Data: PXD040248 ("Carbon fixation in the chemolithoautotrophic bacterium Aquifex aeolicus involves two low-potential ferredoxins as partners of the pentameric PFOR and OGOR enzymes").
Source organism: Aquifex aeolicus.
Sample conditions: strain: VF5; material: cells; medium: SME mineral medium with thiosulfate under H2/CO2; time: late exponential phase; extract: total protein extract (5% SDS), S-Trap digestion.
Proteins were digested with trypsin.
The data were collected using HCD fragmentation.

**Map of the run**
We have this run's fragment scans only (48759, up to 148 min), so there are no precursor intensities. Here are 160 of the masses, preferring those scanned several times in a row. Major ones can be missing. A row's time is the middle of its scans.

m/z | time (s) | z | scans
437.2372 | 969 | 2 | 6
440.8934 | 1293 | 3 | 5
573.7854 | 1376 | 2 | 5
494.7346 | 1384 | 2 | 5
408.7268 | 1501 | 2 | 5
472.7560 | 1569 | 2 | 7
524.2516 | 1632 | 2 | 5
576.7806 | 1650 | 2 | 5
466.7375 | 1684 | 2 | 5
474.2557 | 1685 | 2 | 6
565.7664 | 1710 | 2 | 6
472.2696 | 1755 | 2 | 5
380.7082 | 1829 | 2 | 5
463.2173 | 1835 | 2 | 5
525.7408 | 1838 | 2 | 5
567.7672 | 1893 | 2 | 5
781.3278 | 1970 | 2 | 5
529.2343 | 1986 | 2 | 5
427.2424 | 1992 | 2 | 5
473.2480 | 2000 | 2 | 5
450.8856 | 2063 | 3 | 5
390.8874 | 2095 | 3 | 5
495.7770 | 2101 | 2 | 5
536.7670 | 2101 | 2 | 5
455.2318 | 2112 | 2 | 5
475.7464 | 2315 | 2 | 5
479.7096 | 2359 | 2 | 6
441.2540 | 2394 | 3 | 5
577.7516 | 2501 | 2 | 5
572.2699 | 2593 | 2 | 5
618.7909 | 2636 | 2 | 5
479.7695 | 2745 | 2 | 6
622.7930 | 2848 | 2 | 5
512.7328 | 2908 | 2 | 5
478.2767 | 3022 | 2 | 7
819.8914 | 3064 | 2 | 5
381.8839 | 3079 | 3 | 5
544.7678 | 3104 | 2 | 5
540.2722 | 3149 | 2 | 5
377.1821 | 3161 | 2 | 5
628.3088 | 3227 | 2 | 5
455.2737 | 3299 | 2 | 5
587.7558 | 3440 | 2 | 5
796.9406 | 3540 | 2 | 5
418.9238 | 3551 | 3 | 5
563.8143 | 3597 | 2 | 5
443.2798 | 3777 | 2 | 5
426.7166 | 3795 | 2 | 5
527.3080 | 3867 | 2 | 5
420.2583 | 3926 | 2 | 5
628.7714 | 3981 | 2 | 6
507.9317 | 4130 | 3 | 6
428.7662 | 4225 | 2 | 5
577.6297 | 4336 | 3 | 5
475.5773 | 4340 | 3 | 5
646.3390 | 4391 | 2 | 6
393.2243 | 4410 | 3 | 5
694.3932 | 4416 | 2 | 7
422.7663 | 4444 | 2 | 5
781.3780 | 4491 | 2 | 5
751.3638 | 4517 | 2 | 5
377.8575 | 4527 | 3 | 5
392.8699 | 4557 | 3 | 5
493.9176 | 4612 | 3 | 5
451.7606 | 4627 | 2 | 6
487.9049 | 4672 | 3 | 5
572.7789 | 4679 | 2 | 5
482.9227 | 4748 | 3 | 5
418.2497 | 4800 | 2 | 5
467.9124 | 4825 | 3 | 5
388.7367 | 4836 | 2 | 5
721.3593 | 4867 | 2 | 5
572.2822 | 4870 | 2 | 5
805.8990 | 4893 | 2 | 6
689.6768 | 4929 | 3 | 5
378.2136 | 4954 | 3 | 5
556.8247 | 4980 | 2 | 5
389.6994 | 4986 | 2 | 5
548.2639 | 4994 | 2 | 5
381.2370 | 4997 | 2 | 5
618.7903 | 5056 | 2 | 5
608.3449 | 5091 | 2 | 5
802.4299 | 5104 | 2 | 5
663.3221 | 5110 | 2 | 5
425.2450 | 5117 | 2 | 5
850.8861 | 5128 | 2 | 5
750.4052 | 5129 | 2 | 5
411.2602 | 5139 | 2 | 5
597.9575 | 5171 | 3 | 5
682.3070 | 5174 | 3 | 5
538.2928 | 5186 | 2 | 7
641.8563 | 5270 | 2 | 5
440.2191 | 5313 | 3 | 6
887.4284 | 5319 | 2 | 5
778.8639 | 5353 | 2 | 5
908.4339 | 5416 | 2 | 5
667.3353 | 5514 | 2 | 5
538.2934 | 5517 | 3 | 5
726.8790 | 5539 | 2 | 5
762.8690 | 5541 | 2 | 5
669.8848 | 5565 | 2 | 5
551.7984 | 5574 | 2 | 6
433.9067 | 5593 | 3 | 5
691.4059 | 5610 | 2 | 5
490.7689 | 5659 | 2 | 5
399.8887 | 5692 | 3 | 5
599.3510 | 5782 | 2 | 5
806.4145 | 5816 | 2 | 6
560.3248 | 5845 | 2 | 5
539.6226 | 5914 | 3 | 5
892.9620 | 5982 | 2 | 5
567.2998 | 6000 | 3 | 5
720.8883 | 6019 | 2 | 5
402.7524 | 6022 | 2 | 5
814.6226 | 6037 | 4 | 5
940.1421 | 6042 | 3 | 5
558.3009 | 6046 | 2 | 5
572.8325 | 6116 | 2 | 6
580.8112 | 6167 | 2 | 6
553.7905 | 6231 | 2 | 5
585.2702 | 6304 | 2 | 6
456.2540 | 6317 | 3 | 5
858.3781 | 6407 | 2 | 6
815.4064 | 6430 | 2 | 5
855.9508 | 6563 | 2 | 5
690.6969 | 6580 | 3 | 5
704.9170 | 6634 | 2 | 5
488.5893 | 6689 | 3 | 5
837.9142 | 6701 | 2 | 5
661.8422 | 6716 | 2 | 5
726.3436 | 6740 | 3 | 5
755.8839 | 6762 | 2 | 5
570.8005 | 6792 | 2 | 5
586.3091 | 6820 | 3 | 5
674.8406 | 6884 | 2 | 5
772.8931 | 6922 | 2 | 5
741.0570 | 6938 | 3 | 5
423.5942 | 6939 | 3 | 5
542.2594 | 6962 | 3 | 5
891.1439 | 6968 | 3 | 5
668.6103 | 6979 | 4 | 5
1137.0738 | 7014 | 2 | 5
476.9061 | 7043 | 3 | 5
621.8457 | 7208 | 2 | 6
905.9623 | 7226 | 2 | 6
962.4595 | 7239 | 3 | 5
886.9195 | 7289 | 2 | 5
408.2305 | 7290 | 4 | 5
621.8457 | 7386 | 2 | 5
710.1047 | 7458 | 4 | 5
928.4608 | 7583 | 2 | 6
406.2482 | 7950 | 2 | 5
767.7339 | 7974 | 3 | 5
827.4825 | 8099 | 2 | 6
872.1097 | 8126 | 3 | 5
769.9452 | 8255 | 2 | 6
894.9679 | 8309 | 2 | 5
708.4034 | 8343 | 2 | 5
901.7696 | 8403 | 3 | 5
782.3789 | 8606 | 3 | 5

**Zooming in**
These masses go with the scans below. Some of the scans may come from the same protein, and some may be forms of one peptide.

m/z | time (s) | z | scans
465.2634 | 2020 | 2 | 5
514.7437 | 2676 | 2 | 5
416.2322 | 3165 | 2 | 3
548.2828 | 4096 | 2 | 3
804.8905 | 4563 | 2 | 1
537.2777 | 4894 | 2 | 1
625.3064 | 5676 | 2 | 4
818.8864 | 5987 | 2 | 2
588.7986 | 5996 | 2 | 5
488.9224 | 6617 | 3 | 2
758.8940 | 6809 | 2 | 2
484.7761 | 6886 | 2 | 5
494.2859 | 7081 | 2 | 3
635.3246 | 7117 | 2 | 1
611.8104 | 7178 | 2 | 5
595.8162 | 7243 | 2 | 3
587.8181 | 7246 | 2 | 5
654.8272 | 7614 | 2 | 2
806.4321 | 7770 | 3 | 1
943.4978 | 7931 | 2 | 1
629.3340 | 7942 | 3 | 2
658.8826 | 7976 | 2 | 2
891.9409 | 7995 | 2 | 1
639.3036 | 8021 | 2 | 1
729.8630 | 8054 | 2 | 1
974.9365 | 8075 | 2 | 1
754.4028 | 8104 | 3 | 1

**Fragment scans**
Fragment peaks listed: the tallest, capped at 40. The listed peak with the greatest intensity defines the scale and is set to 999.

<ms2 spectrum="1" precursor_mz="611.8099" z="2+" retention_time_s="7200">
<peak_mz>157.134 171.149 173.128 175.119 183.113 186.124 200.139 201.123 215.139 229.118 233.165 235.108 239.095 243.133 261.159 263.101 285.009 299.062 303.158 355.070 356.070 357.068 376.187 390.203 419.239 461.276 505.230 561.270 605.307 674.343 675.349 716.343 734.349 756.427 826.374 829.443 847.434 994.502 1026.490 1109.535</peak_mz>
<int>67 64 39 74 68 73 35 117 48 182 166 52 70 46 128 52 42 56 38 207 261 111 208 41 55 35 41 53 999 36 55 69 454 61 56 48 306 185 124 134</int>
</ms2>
Annotation:
- y5, 605.307
- y6, 734.349
- y7, 847.434
- b3, 376.187
- y8, 994.502
- b2, 229.118
- int FL-28, 233.165
- y9, 1109.535
- int FL, 261.159
- a2, 201.123
- y1, 175.119
- y6-18, 716.343
- int DF-28, 235.108
- int DF, 263.101
- int LE-28, 215.139
- int LE, 243.133
- int DFLE, 505.230
- int FLE, 390.203
- y5^2+, 303.158
Peptide matches:
#1 LDFLEPMTTR	high

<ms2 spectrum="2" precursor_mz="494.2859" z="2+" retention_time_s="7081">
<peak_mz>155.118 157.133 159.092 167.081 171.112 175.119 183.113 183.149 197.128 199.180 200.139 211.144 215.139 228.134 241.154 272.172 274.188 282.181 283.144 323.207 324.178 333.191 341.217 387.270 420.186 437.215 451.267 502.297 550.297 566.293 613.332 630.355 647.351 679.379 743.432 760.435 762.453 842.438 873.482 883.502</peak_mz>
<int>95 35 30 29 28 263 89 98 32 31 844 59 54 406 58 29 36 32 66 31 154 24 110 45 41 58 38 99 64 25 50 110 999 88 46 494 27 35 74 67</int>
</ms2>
Annotation:
- y5, 647.351
- a2, 200.139
- y6, 760.435
- b2, 228.134
- y1, 175.119
- y5^2+, 324.178
- b3, 341.217
- int LP-28, 183.149
- y4, 550.297
- int LP, 211.144
- y3, 437.215
- y3-17, 420.186
- b3-18, 323.207
Peptide matches:
#1 NILPIFDR	high
Likely co-fragmented peptide: FYLDYLR, charge 2, m/z 495.26; its peaks: y3 451.267, y4 566.293, y5 679.379, y6 842.438

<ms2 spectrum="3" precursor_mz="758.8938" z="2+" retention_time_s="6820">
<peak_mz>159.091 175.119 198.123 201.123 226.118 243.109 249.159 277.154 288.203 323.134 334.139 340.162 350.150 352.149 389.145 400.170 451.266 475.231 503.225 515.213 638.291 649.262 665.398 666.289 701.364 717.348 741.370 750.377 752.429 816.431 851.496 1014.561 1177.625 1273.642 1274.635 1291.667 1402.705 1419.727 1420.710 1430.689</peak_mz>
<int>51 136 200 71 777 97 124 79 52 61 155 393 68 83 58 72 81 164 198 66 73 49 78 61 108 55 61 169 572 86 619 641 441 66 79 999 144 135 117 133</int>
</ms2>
Annotation:
- y10, 1291.667
- b2, 226.118
- y8, 1014.561
- y7, 851.496
- y6, 752.429
- y9, 1177.625
- b3, 340.162
- a2, 198.123
- b4, 503.225
- parent-17^2+, 750.377
- a4, 475.231
- y11-17, 1402.705
- y1, 175.119
- y11, 1419.727
- int LY-28, 249.159
- y11-18^2+, 701.364
- int QN, 243.109
- y3, 451.266
- y10-17, 1274.635
- int LY, 277.154
- y5, 665.398
- a5, 638.291
- b3-17, 323.134
- b5, 666.289
- y2, 288.203
- b5-17, 649.262
Peptide matches:
#1 PQNYYVSTLYLR	high

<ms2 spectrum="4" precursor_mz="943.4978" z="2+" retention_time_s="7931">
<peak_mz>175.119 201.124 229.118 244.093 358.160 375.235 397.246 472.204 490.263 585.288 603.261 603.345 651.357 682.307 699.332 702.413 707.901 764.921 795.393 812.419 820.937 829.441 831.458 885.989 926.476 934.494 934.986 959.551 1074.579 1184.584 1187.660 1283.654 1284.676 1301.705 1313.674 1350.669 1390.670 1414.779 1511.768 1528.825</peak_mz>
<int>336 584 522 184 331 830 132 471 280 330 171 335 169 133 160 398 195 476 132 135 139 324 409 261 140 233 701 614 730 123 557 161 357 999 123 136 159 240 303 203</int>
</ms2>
Annotation:
- y11, 1301.705
- y3, 375.235
- y9, 1074.579
- parent-17^2+, 934.986
- y8, 959.551
- a2, 201.124
- y10, 1187.660
- b2, 229.118
- y13^2+, 764.921
- b4, 472.204
- y7, 831.458
- y6, 702.413
- y11-17, 1284.676
- y1, 175.119
- y5, 603.345
- b3, 358.160
- b5, 585.288
- y14^2+, 829.441
- b13, 1511.768
- y4, 490.263
- y15^2+, 885.989
- y12, 1414.779
- parent-18^2+, 934.494
- y13, 1528.825
- y12^2+, 707.901
- int EN, 244.093
- y11^2+, 651.357
- b11, 1283.654
- b6, 699.332
- b7, 812.419
- b6-17, 682.307
- b7-17, 795.393
- b10, 1184.584
Peptide matches:
#1 DLENLNLDKEVLDSIR	high

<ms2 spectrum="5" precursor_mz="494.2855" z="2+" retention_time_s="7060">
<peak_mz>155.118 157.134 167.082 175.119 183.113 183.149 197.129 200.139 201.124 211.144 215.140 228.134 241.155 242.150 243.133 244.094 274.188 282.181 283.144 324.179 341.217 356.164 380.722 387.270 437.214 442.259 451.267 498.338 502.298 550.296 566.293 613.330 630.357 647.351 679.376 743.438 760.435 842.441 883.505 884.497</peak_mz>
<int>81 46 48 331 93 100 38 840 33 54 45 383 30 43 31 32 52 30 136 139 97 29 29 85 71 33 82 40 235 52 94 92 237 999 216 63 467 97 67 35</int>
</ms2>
Same precursor as scan 2 and at about the same time. Recurring here: scan 2's b2, b3, y1, y3, y4, y5, y5^2+ and y6.
Annotation:
- y5, 647.351
- a2, 200.139
- y6, 760.435
- b2, 228.134
- y1, 175.119
- y5^2+, 324.179
- int LP-28, 183.149
- b3, 341.217
- y3, 437.214
- int LP, 211.144
- y4, 550.296
- y6^2+, 380.722
Peptide matches:
#1 NILPIFDR	high
Likely co-fragmented peptide: FYLDYLR, charge 2, m/z 495.26; its peaks: y3 451.267, y4 566.293, y5 679.376, y6 842.441

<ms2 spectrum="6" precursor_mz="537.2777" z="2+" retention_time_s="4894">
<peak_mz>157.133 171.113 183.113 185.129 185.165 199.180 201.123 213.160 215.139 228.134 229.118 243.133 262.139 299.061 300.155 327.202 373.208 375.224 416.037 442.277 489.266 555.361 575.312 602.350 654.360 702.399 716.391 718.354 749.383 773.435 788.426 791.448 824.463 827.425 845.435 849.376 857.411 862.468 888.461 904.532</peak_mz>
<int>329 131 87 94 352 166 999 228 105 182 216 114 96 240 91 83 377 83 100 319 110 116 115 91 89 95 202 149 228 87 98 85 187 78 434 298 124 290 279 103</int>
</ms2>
Compared with scan 4, the neutral mass is about 812.44 Da lighter. The peaks in common include scan 4's b2. Moved by the same mass: that scan's y9 to 262.139 (y2 here), y10 to 375.224 (y3 here), y11 to 489.266 (y4 here), y12 to 602.350 (y5 here), y13 to 716.391 (y6 here).
Annotation:
- a2, 201.123
- y7, 845.435
- b2, 229.118
- y6, 716.391
- y4, 489.266
- y2, 262.139
- y5, 602.350
- y3, 375.224
- y7-18, 827.425
Peptide matches:
#1 DLENLNLDK	high
Likely co-fragmented peptide: AIDAM[+15.9949]IPIGR, charge 2, m/z 536.79; its peaks: b2 185.129, b3 300.155, y4 442.277, y5 555.361, y6 702.399, y7 773.435, y8 888.461

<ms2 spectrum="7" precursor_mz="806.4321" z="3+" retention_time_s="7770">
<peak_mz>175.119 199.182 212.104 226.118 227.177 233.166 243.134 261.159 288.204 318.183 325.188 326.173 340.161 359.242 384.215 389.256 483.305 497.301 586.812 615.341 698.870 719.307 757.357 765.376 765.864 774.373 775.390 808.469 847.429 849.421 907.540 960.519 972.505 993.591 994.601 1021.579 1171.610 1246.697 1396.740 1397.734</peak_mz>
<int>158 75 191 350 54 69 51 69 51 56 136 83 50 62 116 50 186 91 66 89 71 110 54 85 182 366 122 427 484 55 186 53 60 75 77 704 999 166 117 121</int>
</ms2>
Annotation:
- y10, 1171.610
- b10, 1021.579
- y7, 847.429
- b8, 808.469
- int PQ, 226.118
- int NP, 212.104
- b5, 483.305
- b9, 907.540
- b12, 1246.697
- y1, 175.119
- int PNI, 325.188
- y12 isotope, 1397.734
- y12, 1396.740
- b12-17^2+, 615.341
- int PLD, 326.173
- a10 isotope, 994.601
- a10, 993.591
- y12^2+, 698.870
- y8, 960.519
- int LE, 243.134
- int NPQ, 340.161
Peptide matches:
#1 RGVVAPLDVNPQPNIPLEEFGR	fairly high

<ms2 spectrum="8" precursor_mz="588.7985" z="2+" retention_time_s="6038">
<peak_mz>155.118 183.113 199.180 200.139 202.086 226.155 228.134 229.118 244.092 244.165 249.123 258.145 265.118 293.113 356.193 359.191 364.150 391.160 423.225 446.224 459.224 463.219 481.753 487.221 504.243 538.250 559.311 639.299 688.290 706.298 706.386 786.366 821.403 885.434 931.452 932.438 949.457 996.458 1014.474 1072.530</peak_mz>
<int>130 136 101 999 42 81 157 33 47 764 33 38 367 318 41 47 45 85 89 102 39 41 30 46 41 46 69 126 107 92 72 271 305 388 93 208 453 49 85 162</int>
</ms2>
Annotation:
- a2, 200.139
- y2, 244.165
- y8, 949.457
- y7, 821.403
- y8-17, 932.438
- b2, 228.134
- y4, 446.224
- y8-18, 931.452
- int QDF, 391.160
- y2-18, 226.155
- y5, 559.311
- int QD, 244.092
- y3, 359.191
- int IQDF, 504.243
- int DFLS, 463.219
- b3, 356.193
Peptide matches:
#1 NIQDFLSDPK	high
Likely co-fragmented peptide: YEVFTDFEK, charge 2, m/z 589.27; its peaks: b2 293.113, y3 423.225, y4 538.250, y5 639.299, y6 786.366, y7 885.434, y8 1014.474

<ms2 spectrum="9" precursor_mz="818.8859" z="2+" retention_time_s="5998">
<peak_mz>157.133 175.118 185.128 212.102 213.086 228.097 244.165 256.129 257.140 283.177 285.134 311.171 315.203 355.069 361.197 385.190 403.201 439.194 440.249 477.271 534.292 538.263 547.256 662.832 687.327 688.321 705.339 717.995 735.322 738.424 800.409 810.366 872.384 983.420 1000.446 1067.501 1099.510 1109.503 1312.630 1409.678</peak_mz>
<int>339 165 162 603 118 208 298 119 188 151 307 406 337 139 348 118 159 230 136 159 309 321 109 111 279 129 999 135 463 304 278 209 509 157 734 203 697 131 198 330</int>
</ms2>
Annotation:
- y12^2+, 705.339
- y8, 1000.446
- y9, 1099.510
- int PN, 212.102
- y7, 872.384
- y6, 735.322
- int PNV, 311.171
- y2, 361.197
- y12, 1409.678
- b6, 538.263
- b5, 439.194
- parent-17^2+, 810.366
- b3, 228.097
- y11, 1312.630
- y1, 175.118
- y8-17, 983.420
- y4, 547.256
Peptide matches:
#1 [+27.9949]-GAAPNVVQHGMGEWR	medium

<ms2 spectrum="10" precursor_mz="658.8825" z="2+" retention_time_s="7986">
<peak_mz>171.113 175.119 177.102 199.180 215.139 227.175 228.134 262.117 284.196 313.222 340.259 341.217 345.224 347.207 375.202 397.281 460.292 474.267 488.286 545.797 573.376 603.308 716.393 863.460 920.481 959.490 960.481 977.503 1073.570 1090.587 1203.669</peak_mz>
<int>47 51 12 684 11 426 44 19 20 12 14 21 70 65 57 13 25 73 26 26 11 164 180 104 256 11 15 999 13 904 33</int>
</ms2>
Annotation:
- y9, 977.503
- y10, 1090.587
- a2, 199.180
- b2, 227.175
- y8, 920.481
- y6, 716.393
- y5, 603.308
- y7, 863.460
- y4, 474.267
- y3, 345.224
- int IGGF, 375.202
- y1, 175.119
- int IG, 171.113
- int IGG, 228.134
- y11, 1203.669
- y10^2+, 545.797
- int IIGG, 341.217
- int IIG, 284.196
- int GGF, 262.117
- y9-17, 960.481
- b3, 340.259
- b4, 397.281
- y9-18, 959.490
Peptide matches:
#1 LIIGGFIEEGLR	high

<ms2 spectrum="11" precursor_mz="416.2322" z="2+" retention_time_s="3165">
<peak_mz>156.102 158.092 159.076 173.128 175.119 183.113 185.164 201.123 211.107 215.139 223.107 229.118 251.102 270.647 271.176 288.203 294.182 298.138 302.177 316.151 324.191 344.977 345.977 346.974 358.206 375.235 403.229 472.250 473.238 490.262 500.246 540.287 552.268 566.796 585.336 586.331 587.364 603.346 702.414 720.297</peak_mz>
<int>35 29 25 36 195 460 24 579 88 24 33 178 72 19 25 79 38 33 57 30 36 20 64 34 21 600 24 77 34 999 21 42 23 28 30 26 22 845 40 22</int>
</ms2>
Relative to scan 4, this peptide measures about 1054.53 Da lighter. Recurring here: scan 4's y1, y3, y4, y5 and y6. Shifted by that mass, divided by the ion's charge: scan 4's b11 to 229.118 (b2 here), y14^2+ to 302.177 (y5^2+ here).
Annotation:
- y4, 490.262
- y5, 603.346
- y3, 375.235
- a2, 201.123
- y1, 175.119
- b2, 229.118
- b2-18, 211.107
- y2, 288.203
- y4-18, 472.250
- y5^2+, 302.177
- y6, 702.414
- b3-18, 324.191
- y4-17, 473.238
- int LDS-18, 298.138
- int LDS, 316.151
- y5-18, 585.336
- y1-17, 158.092
- y2-17, 271.176
- y3-17, 358.206
Peptide matches:
#1 EVLDSIR	high

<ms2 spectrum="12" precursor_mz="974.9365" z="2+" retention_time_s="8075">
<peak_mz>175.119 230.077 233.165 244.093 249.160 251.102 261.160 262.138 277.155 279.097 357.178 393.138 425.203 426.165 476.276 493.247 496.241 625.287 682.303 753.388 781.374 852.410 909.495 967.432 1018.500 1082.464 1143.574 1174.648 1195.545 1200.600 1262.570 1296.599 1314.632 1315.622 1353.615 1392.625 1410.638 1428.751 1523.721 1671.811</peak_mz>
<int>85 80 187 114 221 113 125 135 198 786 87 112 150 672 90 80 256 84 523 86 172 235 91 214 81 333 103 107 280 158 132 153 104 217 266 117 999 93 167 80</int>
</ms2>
Annotation:
- y14, 1410.638
- b2, 279.097
- b3, 426.165
- y6, 682.303
- y10, 1082.464
- y11, 1195.545
- y13, 1353.615
- y4, 496.241
- y8, 852.410
- y9, 967.432
- int FL-28, 233.165
- y7, 781.374
- y15, 1523.721
- y12, 1296.599
- y3, 425.203
- y2, 262.138
- int FL, 261.160
- y14-18, 1392.625
- a2, 251.102
- int AVGE, 357.178
- y5, 625.287
Peptide matches:
#1 YDFLGGTLDDAVGEAYDK	fairly high

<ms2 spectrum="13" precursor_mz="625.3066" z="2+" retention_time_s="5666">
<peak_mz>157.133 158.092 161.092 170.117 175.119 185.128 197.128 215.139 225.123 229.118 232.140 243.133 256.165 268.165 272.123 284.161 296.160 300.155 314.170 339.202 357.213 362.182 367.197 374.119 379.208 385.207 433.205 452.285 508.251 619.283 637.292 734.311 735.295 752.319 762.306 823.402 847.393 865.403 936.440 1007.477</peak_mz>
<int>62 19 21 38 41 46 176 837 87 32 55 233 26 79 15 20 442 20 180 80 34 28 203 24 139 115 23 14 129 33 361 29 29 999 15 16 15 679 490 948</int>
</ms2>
Annotation:
- y6, 752.319
- y9, 1007.477
- a2, 215.139
- y7, 865.403
- y8, 936.440
- b3-18, 296.160
- y5, 637.292
- b2, 243.133
- b4-18, 367.197
- b3, 314.170
- y3, 379.208
- y4, 508.251
- b4, 385.207
- b2-18, 225.123
- int IA-28, 157.133
- y2, 232.140
- int IA, 185.128
- y1, 175.119
- a4, 357.213
- y5-18, 619.283
- int ID, 229.118
- y6-18, 734.311
- y6-17, 735.295
- y3-17, 362.182
- int IAA, 256.165
- int DEE, 374.119
- y7^2+, 433.205
- int AID, 300.155
- y1-17, 158.092
- y7-18, 847.393
Peptide matches:
#1 EIAAIDEEFGR	high

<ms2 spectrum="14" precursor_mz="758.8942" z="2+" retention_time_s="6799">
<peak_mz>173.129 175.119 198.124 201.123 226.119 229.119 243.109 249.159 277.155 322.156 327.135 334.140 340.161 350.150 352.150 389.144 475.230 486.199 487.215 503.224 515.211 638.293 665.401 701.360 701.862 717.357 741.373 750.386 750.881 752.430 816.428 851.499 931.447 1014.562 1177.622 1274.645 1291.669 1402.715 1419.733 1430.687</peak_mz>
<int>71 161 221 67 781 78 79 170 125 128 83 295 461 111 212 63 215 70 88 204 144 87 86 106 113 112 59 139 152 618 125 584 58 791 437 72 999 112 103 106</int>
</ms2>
Same precursor as scan 3 and at about the same time. Recurring here: that scan's y1, y5, y6, y7, y8, y9, y10 and y11.
Annotation:
- y10, 1291.669
- y8, 1014.562
- b2, 226.119
- y6, 752.430
- y7, 851.499
- b3, 340.161
- y9, 1177.622
- a2, 198.124
- a4, 475.230
- b4, 503.224
- int LY-28, 249.159
- y1, 175.119
- parent-17^2+ isotope, 750.881
- parent-17^2+, 750.386
- int LY, 277.155
- y11-18^2+ isotope, 701.862
- y11-18^2+, 701.360
- y11, 1419.733
- y5, 665.401
- int YY, 327.135
- int QN, 243.109
- y10-17, 1274.645
- b4-17, 486.199
Peptide matches:
#1 PQNYYVSTLYLR	high

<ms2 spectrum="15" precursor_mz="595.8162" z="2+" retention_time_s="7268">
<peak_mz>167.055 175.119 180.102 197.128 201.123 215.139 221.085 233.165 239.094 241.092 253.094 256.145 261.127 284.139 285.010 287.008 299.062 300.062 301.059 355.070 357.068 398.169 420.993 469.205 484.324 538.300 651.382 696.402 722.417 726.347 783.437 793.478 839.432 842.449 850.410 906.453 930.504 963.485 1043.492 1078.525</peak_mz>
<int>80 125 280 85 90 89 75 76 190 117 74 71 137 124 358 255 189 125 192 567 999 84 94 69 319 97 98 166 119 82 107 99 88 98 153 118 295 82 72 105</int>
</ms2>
Annotation:
- y4, 484.324
- y8, 930.504
- y6, 696.402
- b2, 261.127
- y1, 175.119
- y7, 783.437
- b2-64, 197.128
Peptide matches:
#1 LM[+15.9949]FSPDPLVR	high

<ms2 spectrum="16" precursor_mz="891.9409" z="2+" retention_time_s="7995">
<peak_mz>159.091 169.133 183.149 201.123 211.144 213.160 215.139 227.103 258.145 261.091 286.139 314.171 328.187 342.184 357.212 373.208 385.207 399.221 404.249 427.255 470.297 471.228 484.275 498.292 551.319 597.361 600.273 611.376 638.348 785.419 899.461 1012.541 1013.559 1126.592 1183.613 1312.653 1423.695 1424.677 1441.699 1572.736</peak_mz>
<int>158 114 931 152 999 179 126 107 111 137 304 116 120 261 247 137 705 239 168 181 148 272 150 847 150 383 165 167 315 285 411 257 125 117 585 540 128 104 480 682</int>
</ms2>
Annotation:
- b2, 211.144
- a2, 183.149
- y14, 1572.736
- y11, 1183.613
- y12, 1312.653
- y13, 1441.699
- y8, 899.461
- y6, 638.348
- y7, 785.419
- b4, 471.228
- b3, 342.184
- y9, 1012.541
- y4, 404.249
- b5, 600.273
- y5, 551.319
- int ME, 261.091
- y13-18, 1423.695
- y10, 1126.592
- int SGL, 258.145
- y13-17, 1424.677
Peptide matches:
#1 PLMEEGNLNFSFSGLK	high

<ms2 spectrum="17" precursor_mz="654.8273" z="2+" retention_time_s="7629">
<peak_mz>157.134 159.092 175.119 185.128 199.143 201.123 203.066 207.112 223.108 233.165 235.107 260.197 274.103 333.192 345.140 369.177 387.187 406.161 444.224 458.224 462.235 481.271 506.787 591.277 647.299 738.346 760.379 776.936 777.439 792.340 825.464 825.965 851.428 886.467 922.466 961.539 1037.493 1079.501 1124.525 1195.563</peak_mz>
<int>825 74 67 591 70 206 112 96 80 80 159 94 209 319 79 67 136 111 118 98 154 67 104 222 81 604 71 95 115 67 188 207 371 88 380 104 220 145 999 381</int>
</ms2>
Annotation:
- y9, 1124.525
- a2, 157.134
- y5, 738.346
- b2, 185.128
- y10, 1195.563
- y7, 922.466
- y6, 851.428
- y2, 333.192
- y4, 591.277
- y8, 1037.493
- int ASD, 274.103
- y3, 462.235
- b4, 387.187
- y3-18, 444.224
- int SD, 203.066
- int FEE, 406.161
- b5, 458.224
- int ASDA, 345.140
- W immonium, 159.092
- b4-18, 369.177
Peptide matches:
#1 LASDALFEEWK	high

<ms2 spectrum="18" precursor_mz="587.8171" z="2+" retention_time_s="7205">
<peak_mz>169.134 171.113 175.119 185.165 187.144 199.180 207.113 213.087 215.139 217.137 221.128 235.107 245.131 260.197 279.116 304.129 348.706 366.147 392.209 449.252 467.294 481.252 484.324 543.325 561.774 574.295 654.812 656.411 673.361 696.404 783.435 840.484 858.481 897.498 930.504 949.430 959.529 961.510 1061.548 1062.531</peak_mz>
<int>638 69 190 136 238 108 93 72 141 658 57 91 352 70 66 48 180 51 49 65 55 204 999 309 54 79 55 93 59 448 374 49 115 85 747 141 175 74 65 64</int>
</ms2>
Relative to scan 15, the neutral mass is about 16.00 Da lighter. The peaks in common include scan 15's y1, y4, y6, y7 and y8. Moved by the same mass: that scan's b2 to 245.131.
Annotation:
- y4, 484.324
- y8, 930.504
- a2, 217.137
- y6, 696.404
- y7, 783.435
- b2, 245.131
- y1, 175.119
- y6^2+, 348.706
- int FS-28, 207.113
- int FS, 235.107
- int PD, 213.087
- int MF, 279.116
- y9, 1061.548
- y4-17, 467.294
- int MFS, 366.147
Peptide matches:
#1 LMFSPDPLVR	high

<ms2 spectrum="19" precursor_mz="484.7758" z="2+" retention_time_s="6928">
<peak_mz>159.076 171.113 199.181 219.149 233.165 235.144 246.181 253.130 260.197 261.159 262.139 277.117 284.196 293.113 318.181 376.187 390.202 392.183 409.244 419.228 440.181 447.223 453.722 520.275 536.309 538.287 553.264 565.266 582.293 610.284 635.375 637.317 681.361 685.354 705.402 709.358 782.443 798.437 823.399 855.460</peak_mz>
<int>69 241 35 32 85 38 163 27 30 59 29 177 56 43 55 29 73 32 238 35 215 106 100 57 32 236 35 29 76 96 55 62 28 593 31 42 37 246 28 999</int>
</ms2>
Annotation:
- y7, 855.460
- y5, 685.354
- y6, 798.437
- b2, 171.113
- y3, 409.244
- y4, 538.287
- int FEY, 440.181
- int FE, 277.117
- y2, 246.181
- int GLFE, 447.223
- int LF-28, 233.165
- int LFE, 390.202
- int LF, 261.159
- y4-18, 520.275
- b3, 284.196
- int GLF, 318.181
- int EY, 293.113
- int LFEY, 553.264
- y7-18^2+, 419.228
- int EYV, 392.183
Peptide matches:
#1 LGLFEYVK	high

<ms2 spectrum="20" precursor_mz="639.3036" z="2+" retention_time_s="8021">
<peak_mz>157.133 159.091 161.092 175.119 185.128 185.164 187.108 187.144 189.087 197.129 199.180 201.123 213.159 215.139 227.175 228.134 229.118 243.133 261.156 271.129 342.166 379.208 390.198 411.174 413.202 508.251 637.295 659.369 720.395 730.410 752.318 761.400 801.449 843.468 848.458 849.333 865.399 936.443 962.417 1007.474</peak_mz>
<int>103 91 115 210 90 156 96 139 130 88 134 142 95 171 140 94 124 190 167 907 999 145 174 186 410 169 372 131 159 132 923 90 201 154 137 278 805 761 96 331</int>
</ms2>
Relative to scan 13, this peptide measures about 27.99 Da heavier. The peaks in common include that scan's y1, y3, y4, y5, y6, y7, y8 and y9. Shifted by that mass: that scan's b2 to 271.129, b3 to 342.166, b4 to 413.202.
Annotation:
- b3, 342.166
- y6, 752.318
- b2, 271.129
- y7, 865.399
- y8, 936.443
- b4, 413.202
- y5, 637.295
- y9, 1007.474
- y1, 175.119
- a2, 243.133
- y4, 508.251
- y3, 379.208
- int ID-28, 201.123
- int ID, 229.118
- int IA-28, 157.133
- int IA, 185.128
Peptide matches:
#1 [+27.9949]-EIAAIDEEFGR	fairly high

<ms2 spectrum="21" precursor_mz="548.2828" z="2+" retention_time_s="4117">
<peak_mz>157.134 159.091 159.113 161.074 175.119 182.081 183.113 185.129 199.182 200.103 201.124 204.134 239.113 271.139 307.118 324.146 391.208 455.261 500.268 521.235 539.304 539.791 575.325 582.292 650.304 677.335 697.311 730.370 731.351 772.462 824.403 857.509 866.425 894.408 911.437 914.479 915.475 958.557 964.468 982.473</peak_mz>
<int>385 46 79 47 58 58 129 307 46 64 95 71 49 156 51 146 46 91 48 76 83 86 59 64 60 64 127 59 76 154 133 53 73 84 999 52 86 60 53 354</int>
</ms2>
Annotation:
- y7, 911.437
- a2, 157.134
- y8, 982.473
- b2, 185.129
- y6, 824.403
- y7-17, 894.408
- y4, 521.235
- y5, 677.335
- b5, 575.325
- y1, 182.081
- y8-18, 964.468
- b8, 914.479
- int SFR, 391.208
Peptide matches:
#1 LASFRPQNY	high

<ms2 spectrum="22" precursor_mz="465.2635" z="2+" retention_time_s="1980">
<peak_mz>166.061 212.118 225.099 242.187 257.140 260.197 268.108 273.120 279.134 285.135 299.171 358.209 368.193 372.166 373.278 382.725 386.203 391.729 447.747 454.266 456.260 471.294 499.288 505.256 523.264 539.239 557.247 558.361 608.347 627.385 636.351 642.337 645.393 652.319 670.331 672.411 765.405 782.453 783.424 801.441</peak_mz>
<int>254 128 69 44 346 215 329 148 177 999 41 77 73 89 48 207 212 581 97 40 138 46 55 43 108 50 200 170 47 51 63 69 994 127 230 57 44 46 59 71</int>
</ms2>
Annotation:
- b2, 285.135
- y7, 645.393
- y8^2+, 391.729
- a2, 257.140
- b7, 670.331
- y2, 260.197
- y8-18^2+, 382.725
- b6, 557.247
- y6, 558.361
- int SGGA, 273.120
- parent-18^2+, 456.260
- b7-18, 652.319
- b3, 372.166
- int HS, 225.099
- a7, 642.337
- y7-18, 627.385
- b6-18, 539.239
- y3, 373.278
- y8, 782.453
- y2-18, 242.187
- b8-18, 765.405
- int GGAL, 299.171
Peptide matches:
#1 FHSGGALLK	high

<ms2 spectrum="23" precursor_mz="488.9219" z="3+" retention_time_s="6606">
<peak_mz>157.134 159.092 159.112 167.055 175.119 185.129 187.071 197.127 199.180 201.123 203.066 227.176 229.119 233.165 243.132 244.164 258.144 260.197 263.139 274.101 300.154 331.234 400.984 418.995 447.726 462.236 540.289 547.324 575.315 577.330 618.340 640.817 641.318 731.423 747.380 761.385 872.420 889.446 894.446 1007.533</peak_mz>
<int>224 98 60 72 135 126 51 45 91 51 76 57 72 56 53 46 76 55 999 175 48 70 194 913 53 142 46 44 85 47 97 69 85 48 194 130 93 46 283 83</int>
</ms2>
Against scan 17, the neutral mass is about 156.10 Da heavier. Recurring here: scan 17's b2. Moved by the same mass: scan 17's y3 to 618.340 (y4 here), y4 to 747.380 (y5 here), y5 to 894.446 (y6 here), y6 to 1007.533 (y7 here).
Annotation:
- y6, 894.446
- a2, 157.134
- y5, 747.380
- int ASD, 274.101
- y1, 175.119
- b2, 185.129
- W immonium, 159.092
- y4, 618.340
- y10^2+ isotope, 641.318
- y7, 1007.533
- y10^2+, 640.817
- y6^2+, 447.726
- int DAL, 300.154
- a3, 244.164
Peptide matches:
#1 LASDALFEEWKR	high

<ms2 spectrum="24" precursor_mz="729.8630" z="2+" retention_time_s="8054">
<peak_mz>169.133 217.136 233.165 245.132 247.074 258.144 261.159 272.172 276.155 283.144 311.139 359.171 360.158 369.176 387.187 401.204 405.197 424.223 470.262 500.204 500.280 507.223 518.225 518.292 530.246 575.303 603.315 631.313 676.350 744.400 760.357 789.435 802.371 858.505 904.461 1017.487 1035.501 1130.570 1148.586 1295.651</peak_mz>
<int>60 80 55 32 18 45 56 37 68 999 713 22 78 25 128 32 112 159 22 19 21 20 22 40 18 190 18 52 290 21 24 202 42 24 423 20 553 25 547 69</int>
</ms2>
Annotation:
- a2, 283.144
- b2, 311.139
- y9, 1035.501
- y10, 1148.586
- y8, 904.461
- y6, 676.350
- y7, 789.435
- y5, 575.303
- b3, 424.223
- y3-18, 387.187
- y3, 405.197
- int LM-28, 217.136
- int LMD, 360.158
- y11, 1295.651
- y2, 276.155
- int FL, 261.159
- int FL-28, 233.165
- y2-18, 258.144
- int LM, 245.132
- int TGIE, 401.204
- y10-18, 1130.570
- int FLMD, 507.223
- y9-18, 1017.487
- int MD, 247.074
Peptide matches:
#1 YFLMDITGIEEK	high

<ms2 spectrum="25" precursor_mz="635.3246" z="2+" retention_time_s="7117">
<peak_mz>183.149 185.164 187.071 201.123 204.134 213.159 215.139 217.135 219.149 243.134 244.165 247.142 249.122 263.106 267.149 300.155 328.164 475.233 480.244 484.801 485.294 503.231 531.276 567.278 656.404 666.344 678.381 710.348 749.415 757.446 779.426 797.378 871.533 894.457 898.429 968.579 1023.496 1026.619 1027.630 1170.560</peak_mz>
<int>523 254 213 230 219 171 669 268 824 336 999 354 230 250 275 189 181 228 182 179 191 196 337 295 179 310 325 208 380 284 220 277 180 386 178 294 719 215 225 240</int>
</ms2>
Annotation:
- a2, 219.149
- y9, 1023.496
- y8, 894.457
- b2, 247.142
- y6, 666.344
- y5, 567.278
- y10, 1170.560
- y7, 779.426
- y2, 204.134
- y4, 480.244
Peptide matches:
#1 VFEDIVSFEGK	high

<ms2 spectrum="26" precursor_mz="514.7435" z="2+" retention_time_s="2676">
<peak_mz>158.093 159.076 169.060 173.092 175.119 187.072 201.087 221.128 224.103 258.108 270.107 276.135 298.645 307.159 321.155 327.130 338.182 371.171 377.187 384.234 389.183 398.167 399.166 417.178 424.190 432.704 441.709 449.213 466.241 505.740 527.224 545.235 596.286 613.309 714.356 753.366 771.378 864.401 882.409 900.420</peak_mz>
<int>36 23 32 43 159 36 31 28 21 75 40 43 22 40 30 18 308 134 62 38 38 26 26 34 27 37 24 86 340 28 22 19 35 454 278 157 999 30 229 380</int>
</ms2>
Annotation:
- y6, 771.378
- y4, 613.309
- y7, 900.420
- y3, 466.241
- y2, 338.182
- y5, 714.356
- y7-18, 882.409
- y1, 175.119
- y6-18, 753.366
- y3-17, 449.213
- b3, 258.108
- y6-18^2+, 377.187
- int FQ, 276.135
- int AE-28, 173.092
- y4^2+, 307.159
- y1-17, 158.093
- int EG, 187.072
- y4-17, 596.286
- int EG-18, 169.060
- int AE, 201.087
- y2-17, 321.155
- parent-18^2+, 505.740
- b5-18, 398.167
- y7-18^2+, 441.709
- int GT, 159.076
- y4-17^2+, 298.645
- b6-18, 545.235
Peptide matches:
#1 GAEGTFQYR	high

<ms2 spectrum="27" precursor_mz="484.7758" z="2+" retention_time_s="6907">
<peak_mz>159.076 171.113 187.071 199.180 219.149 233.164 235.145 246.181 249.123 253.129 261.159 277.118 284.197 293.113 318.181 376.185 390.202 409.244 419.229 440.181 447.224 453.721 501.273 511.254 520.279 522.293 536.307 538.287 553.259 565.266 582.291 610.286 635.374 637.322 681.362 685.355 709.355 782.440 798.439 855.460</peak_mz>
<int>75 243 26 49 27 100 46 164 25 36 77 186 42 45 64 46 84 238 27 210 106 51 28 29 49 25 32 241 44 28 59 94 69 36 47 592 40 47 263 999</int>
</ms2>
The same precursor as scan 19 and at about the same time. Recurring here: scan 19's b2, b3, y2, y3, y4, y5, y6 and y7.
Annotation:
- y7, 855.460
- y5, 685.355
- y6, 798.439
- b2, 171.113
- y4, 538.287
- y3, 409.244
- int FEY, 440.181
- int FE, 277.118
- y2, 246.181
- int GLFE, 447.224
- int LF-28, 233.164
- int LFE, 390.202
- int LF, 261.159
- int GLF, 318.181
- y4-18, 520.279
- int EY, 293.113
- b3, 284.197
- y7-18^2+, 419.229
- int FE-28, 249.123
Peptide matches:
#1 LGLFEYVK	high

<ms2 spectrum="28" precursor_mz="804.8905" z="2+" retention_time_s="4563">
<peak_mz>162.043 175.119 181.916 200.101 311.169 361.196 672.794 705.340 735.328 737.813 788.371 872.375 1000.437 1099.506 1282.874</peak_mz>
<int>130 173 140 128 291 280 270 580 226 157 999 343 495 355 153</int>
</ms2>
Annotation:
- y12^2+, 705.340
- y8, 1000.437
- y9, 1099.506
- y7, 872.375
- int PNV, 311.169
- y2, 361.196
- y6, 735.328
- y1, 175.119
- b3, 200.101
Peptide matches:
#1 GAAPNVVQHGMGEWR	high

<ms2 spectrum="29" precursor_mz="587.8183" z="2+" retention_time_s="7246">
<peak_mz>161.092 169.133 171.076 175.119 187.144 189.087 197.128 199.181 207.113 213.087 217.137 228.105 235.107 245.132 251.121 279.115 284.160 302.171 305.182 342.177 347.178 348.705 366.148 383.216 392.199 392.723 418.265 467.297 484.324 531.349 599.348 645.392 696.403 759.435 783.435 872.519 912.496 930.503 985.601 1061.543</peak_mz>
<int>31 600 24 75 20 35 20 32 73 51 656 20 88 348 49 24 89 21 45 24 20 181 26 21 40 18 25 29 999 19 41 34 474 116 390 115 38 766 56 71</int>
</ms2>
The same precursor as scan 18. The peaks in common include that scan's b2, y1, y4, y6, y6^2+, y7, y8 and y9.
Annotation:
- y4, 484.324
- y8, 930.503
- a2, 217.137
- y6, 696.403
- y7, 783.435
- b2, 245.132
- y6^2+, 348.705
- int FS, 235.107
- y1, 175.119
- int FS-28, 207.113
- y9, 1061.543
- int PD, 213.087
- int MF-28, 251.121
- y5, 599.348
- b3, 392.199
- y8-18, 912.496
- y4-17, 467.297
- int MFS, 366.148
- int MF, 279.115
- y7-18^2+, 383.216
Peptide matches:
#1 LMFSPDPLVR	high

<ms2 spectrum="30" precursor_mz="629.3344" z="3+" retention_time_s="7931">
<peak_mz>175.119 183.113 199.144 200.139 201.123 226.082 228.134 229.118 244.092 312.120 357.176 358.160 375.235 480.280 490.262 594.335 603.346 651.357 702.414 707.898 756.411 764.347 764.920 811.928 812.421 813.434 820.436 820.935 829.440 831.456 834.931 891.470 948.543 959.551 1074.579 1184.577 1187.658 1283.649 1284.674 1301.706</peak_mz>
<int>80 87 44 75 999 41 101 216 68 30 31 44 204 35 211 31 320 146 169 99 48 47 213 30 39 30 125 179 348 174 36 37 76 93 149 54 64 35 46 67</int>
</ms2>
Same neutral mass as scan 4, in a different charge state and at about the same time. The peaks in common include scan 4's y8, y9, y10, y11, y11^2+, y12^2+, y13^2+ and y14^2+.
Annotation:
- a2, 201.123
- y14^2+, 829.440
- y5, 603.346
- b2, 229.118
- y13^2+, 764.920
- y4, 490.262
- y3, 375.235
- y14-17^2+, 820.935
- y7, 831.456
- y6, 702.414
- y9, 1074.579
- y11^2+, 651.357
- y14-18^2+, 820.436
- int NL, 228.134
- y12^2+, 707.898
- y8, 959.551
- y1, 175.119
- int NL-28, 200.139
- int EN, 244.092
- y11, 1301.706
- y10, 1187.658
- b10, 1184.577
- y13-17^2+, 756.411
- y11-17, 1284.674
- b3, 358.160
- int EN-18, 226.082
- b7, 812.421
- y8^2+, 480.280
- b11, 1283.649
- int LEN, 357.176
- y10^2+, 594.335
Peptide matches:
#1 DLENLNLDKEVLDSIR	high

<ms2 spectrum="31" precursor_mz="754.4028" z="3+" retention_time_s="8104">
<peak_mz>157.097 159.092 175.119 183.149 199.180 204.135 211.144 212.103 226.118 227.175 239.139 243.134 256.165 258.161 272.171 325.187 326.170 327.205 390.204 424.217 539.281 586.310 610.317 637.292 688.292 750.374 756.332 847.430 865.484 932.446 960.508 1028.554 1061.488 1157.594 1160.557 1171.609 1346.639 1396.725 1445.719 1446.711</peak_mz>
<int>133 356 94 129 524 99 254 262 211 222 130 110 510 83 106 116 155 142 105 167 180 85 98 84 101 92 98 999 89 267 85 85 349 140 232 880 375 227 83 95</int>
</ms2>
Relative to scan 7, the neutral mass is about 156.09 Da lighter. The peaks in common include scan 7's y1, y7, y8, y10 and y12. Moved by the same mass: that scan's b10 to 865.484 (b9 here).
Annotation:
- y7, 847.430
- y10, 1171.609
- b3, 256.165
- int NP, 212.103
- int PL, 211.144
- y12, 1396.725
- int PQ, 226.118
- int PLDVN, 539.281
- y7^2+, 424.217
- int PLD, 326.170
- b4, 327.205
- b2, 157.097
- int PL-28, 183.149
- int PNI, 325.187
- int LE, 243.134
- y1, 175.119
- y6, 750.374
- b9, 865.484
- y10^2+, 586.310
- y8, 960.508
- y5, 637.292
Peptide matches:
#1 GVVAPLDVNPQPNIPLEEFGR	high
Likely co-fragmented peptide: LLTDGEWVWVEGYEEHIGK, charge 3, m/z 754.04; its peaks: y2 204.135, b2 227.175, y8 932.446, y9 1061.488, y10 1160.557, y11 1346.639

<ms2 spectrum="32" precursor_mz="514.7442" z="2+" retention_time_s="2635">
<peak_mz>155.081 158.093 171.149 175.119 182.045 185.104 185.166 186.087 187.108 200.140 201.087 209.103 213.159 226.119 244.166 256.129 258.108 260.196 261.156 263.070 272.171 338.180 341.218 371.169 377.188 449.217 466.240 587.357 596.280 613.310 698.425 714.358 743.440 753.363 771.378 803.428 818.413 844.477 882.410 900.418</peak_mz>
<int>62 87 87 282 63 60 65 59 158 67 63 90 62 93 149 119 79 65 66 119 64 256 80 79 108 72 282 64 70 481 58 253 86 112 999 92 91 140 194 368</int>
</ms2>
The same precursor as scan 26. Shared peaks include that scan's b3, y1, y2, y3, y4, y5, y6 and y7.
Annotation:
- y6, 771.378
- y4, 613.310
- y7, 900.418
- y1, 175.119
- y3, 466.240
- y2, 338.180
- y5, 714.358
- y7-18, 882.410
- y6-18, 753.363
- y6-18^2+, 377.188
- y1-17, 158.093
- b3, 258.108
- y3-17, 449.217
- y4-17, 596.280
- int AE, 201.087
Peptide matches:
#1 GAEGTFQYR	high

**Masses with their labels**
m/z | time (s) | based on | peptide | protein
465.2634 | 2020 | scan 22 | FHSGGALLK | Uncharacterized protein (O66578)
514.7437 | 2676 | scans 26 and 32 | GAEGTFQYR | Uncharacterized protein (O66578)
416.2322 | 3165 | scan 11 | EVLDSIR | Uncharacterized protein (O66578)
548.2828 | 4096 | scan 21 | LASFRPQNY | Uncharacterized protein (O66578)
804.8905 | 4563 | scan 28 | GAAPNVVQHGMGEWR | Uncharacterized protein (O66578)
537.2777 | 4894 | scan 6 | DLENLNLDK | Uncharacterized protein (O66578)
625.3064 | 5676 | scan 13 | EIAAIDEEFGR | Uncharacterized protein (O66578)
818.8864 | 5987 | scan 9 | [+27.9949]-GAAPNVVQHGMGEWR (uncertain) | Uncharacterized protein (O66578), if the peptide is right
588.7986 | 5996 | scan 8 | NIQDFLSDPK | Uncharacterized protein (O66578)
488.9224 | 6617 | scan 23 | LASDALFEEWKR | Uncharacterized protein (O66578)
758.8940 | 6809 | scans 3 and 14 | PQNYYVSTLYLR | Uncharacterized protein (O66578)
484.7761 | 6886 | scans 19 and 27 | LGLFEYVK | Uncharacterized protein (O66578)
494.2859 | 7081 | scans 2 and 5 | NILPIFDR | tsaD
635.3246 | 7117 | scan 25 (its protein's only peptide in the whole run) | VFEDIVSFEGK | SPOR domain-containing protein (O67405) (rests on one peptide)
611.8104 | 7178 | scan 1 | LDFLEPMTTR | Uncharacterized protein (O66578)
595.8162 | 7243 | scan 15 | LM[+15.9949]FSPDPLVR | Uncharacterized protein (O66578)
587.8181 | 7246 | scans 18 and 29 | LMFSPDPLVR | Uncharacterized protein (O66578)
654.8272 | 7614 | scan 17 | LASDALFEEWK | Uncharacterized protein (O66578)
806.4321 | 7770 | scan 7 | RGVVAPLDVNPQPNIPLEEFGR | tsaD
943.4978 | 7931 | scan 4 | DLENLNLDKEVLDSIR | Uncharacterized protein (O66578)
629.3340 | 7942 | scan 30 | DLENLNLDKEVLDSIR | Uncharacterized protein (O66578)
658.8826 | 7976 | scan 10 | LIIGGFIEEGLR | Uncharacterized protein (O66578)
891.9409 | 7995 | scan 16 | PLMEEGNLNFSFSGLK | tsaD
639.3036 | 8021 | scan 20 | [+27.9949]-EIAAIDEEFGR | Uncharacterized protein (O66578)
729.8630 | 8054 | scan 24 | YFLMDITGIEEK | Uncharacterized protein (O66578)
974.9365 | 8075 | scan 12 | YDFLGGTLDDAVGEAYDK | tsaD
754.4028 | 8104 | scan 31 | GVVAPLDVNPQPNIPLEEFGR | tsaD

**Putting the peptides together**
- Scans 1, 3, 4, 6, 8, 10, 11, 13, 14, 15, 17, 18, 19, 20, 21, 22, 23, 24, 26, 27, 28, 29, 30 and 32: 17 peptides of Uncharacterized protein (aq_199, O66578). These scans cover residues 11-27, 52-67, 72-81, 97-104, 113-133, 146-167, 171-188, 193-207, 222-233 and 239-250 of its 407 residues. Scan 9 may belong here too.
- Scans 2, 5, 7, 12, 16 and 31: 5 peptides of tRNA N6-adenosine threonylcarbamoyltransferase (tsaD, O66986). These scans cover residues 54-61, 150-167, 198-213 and 311-332 of its 335 residues.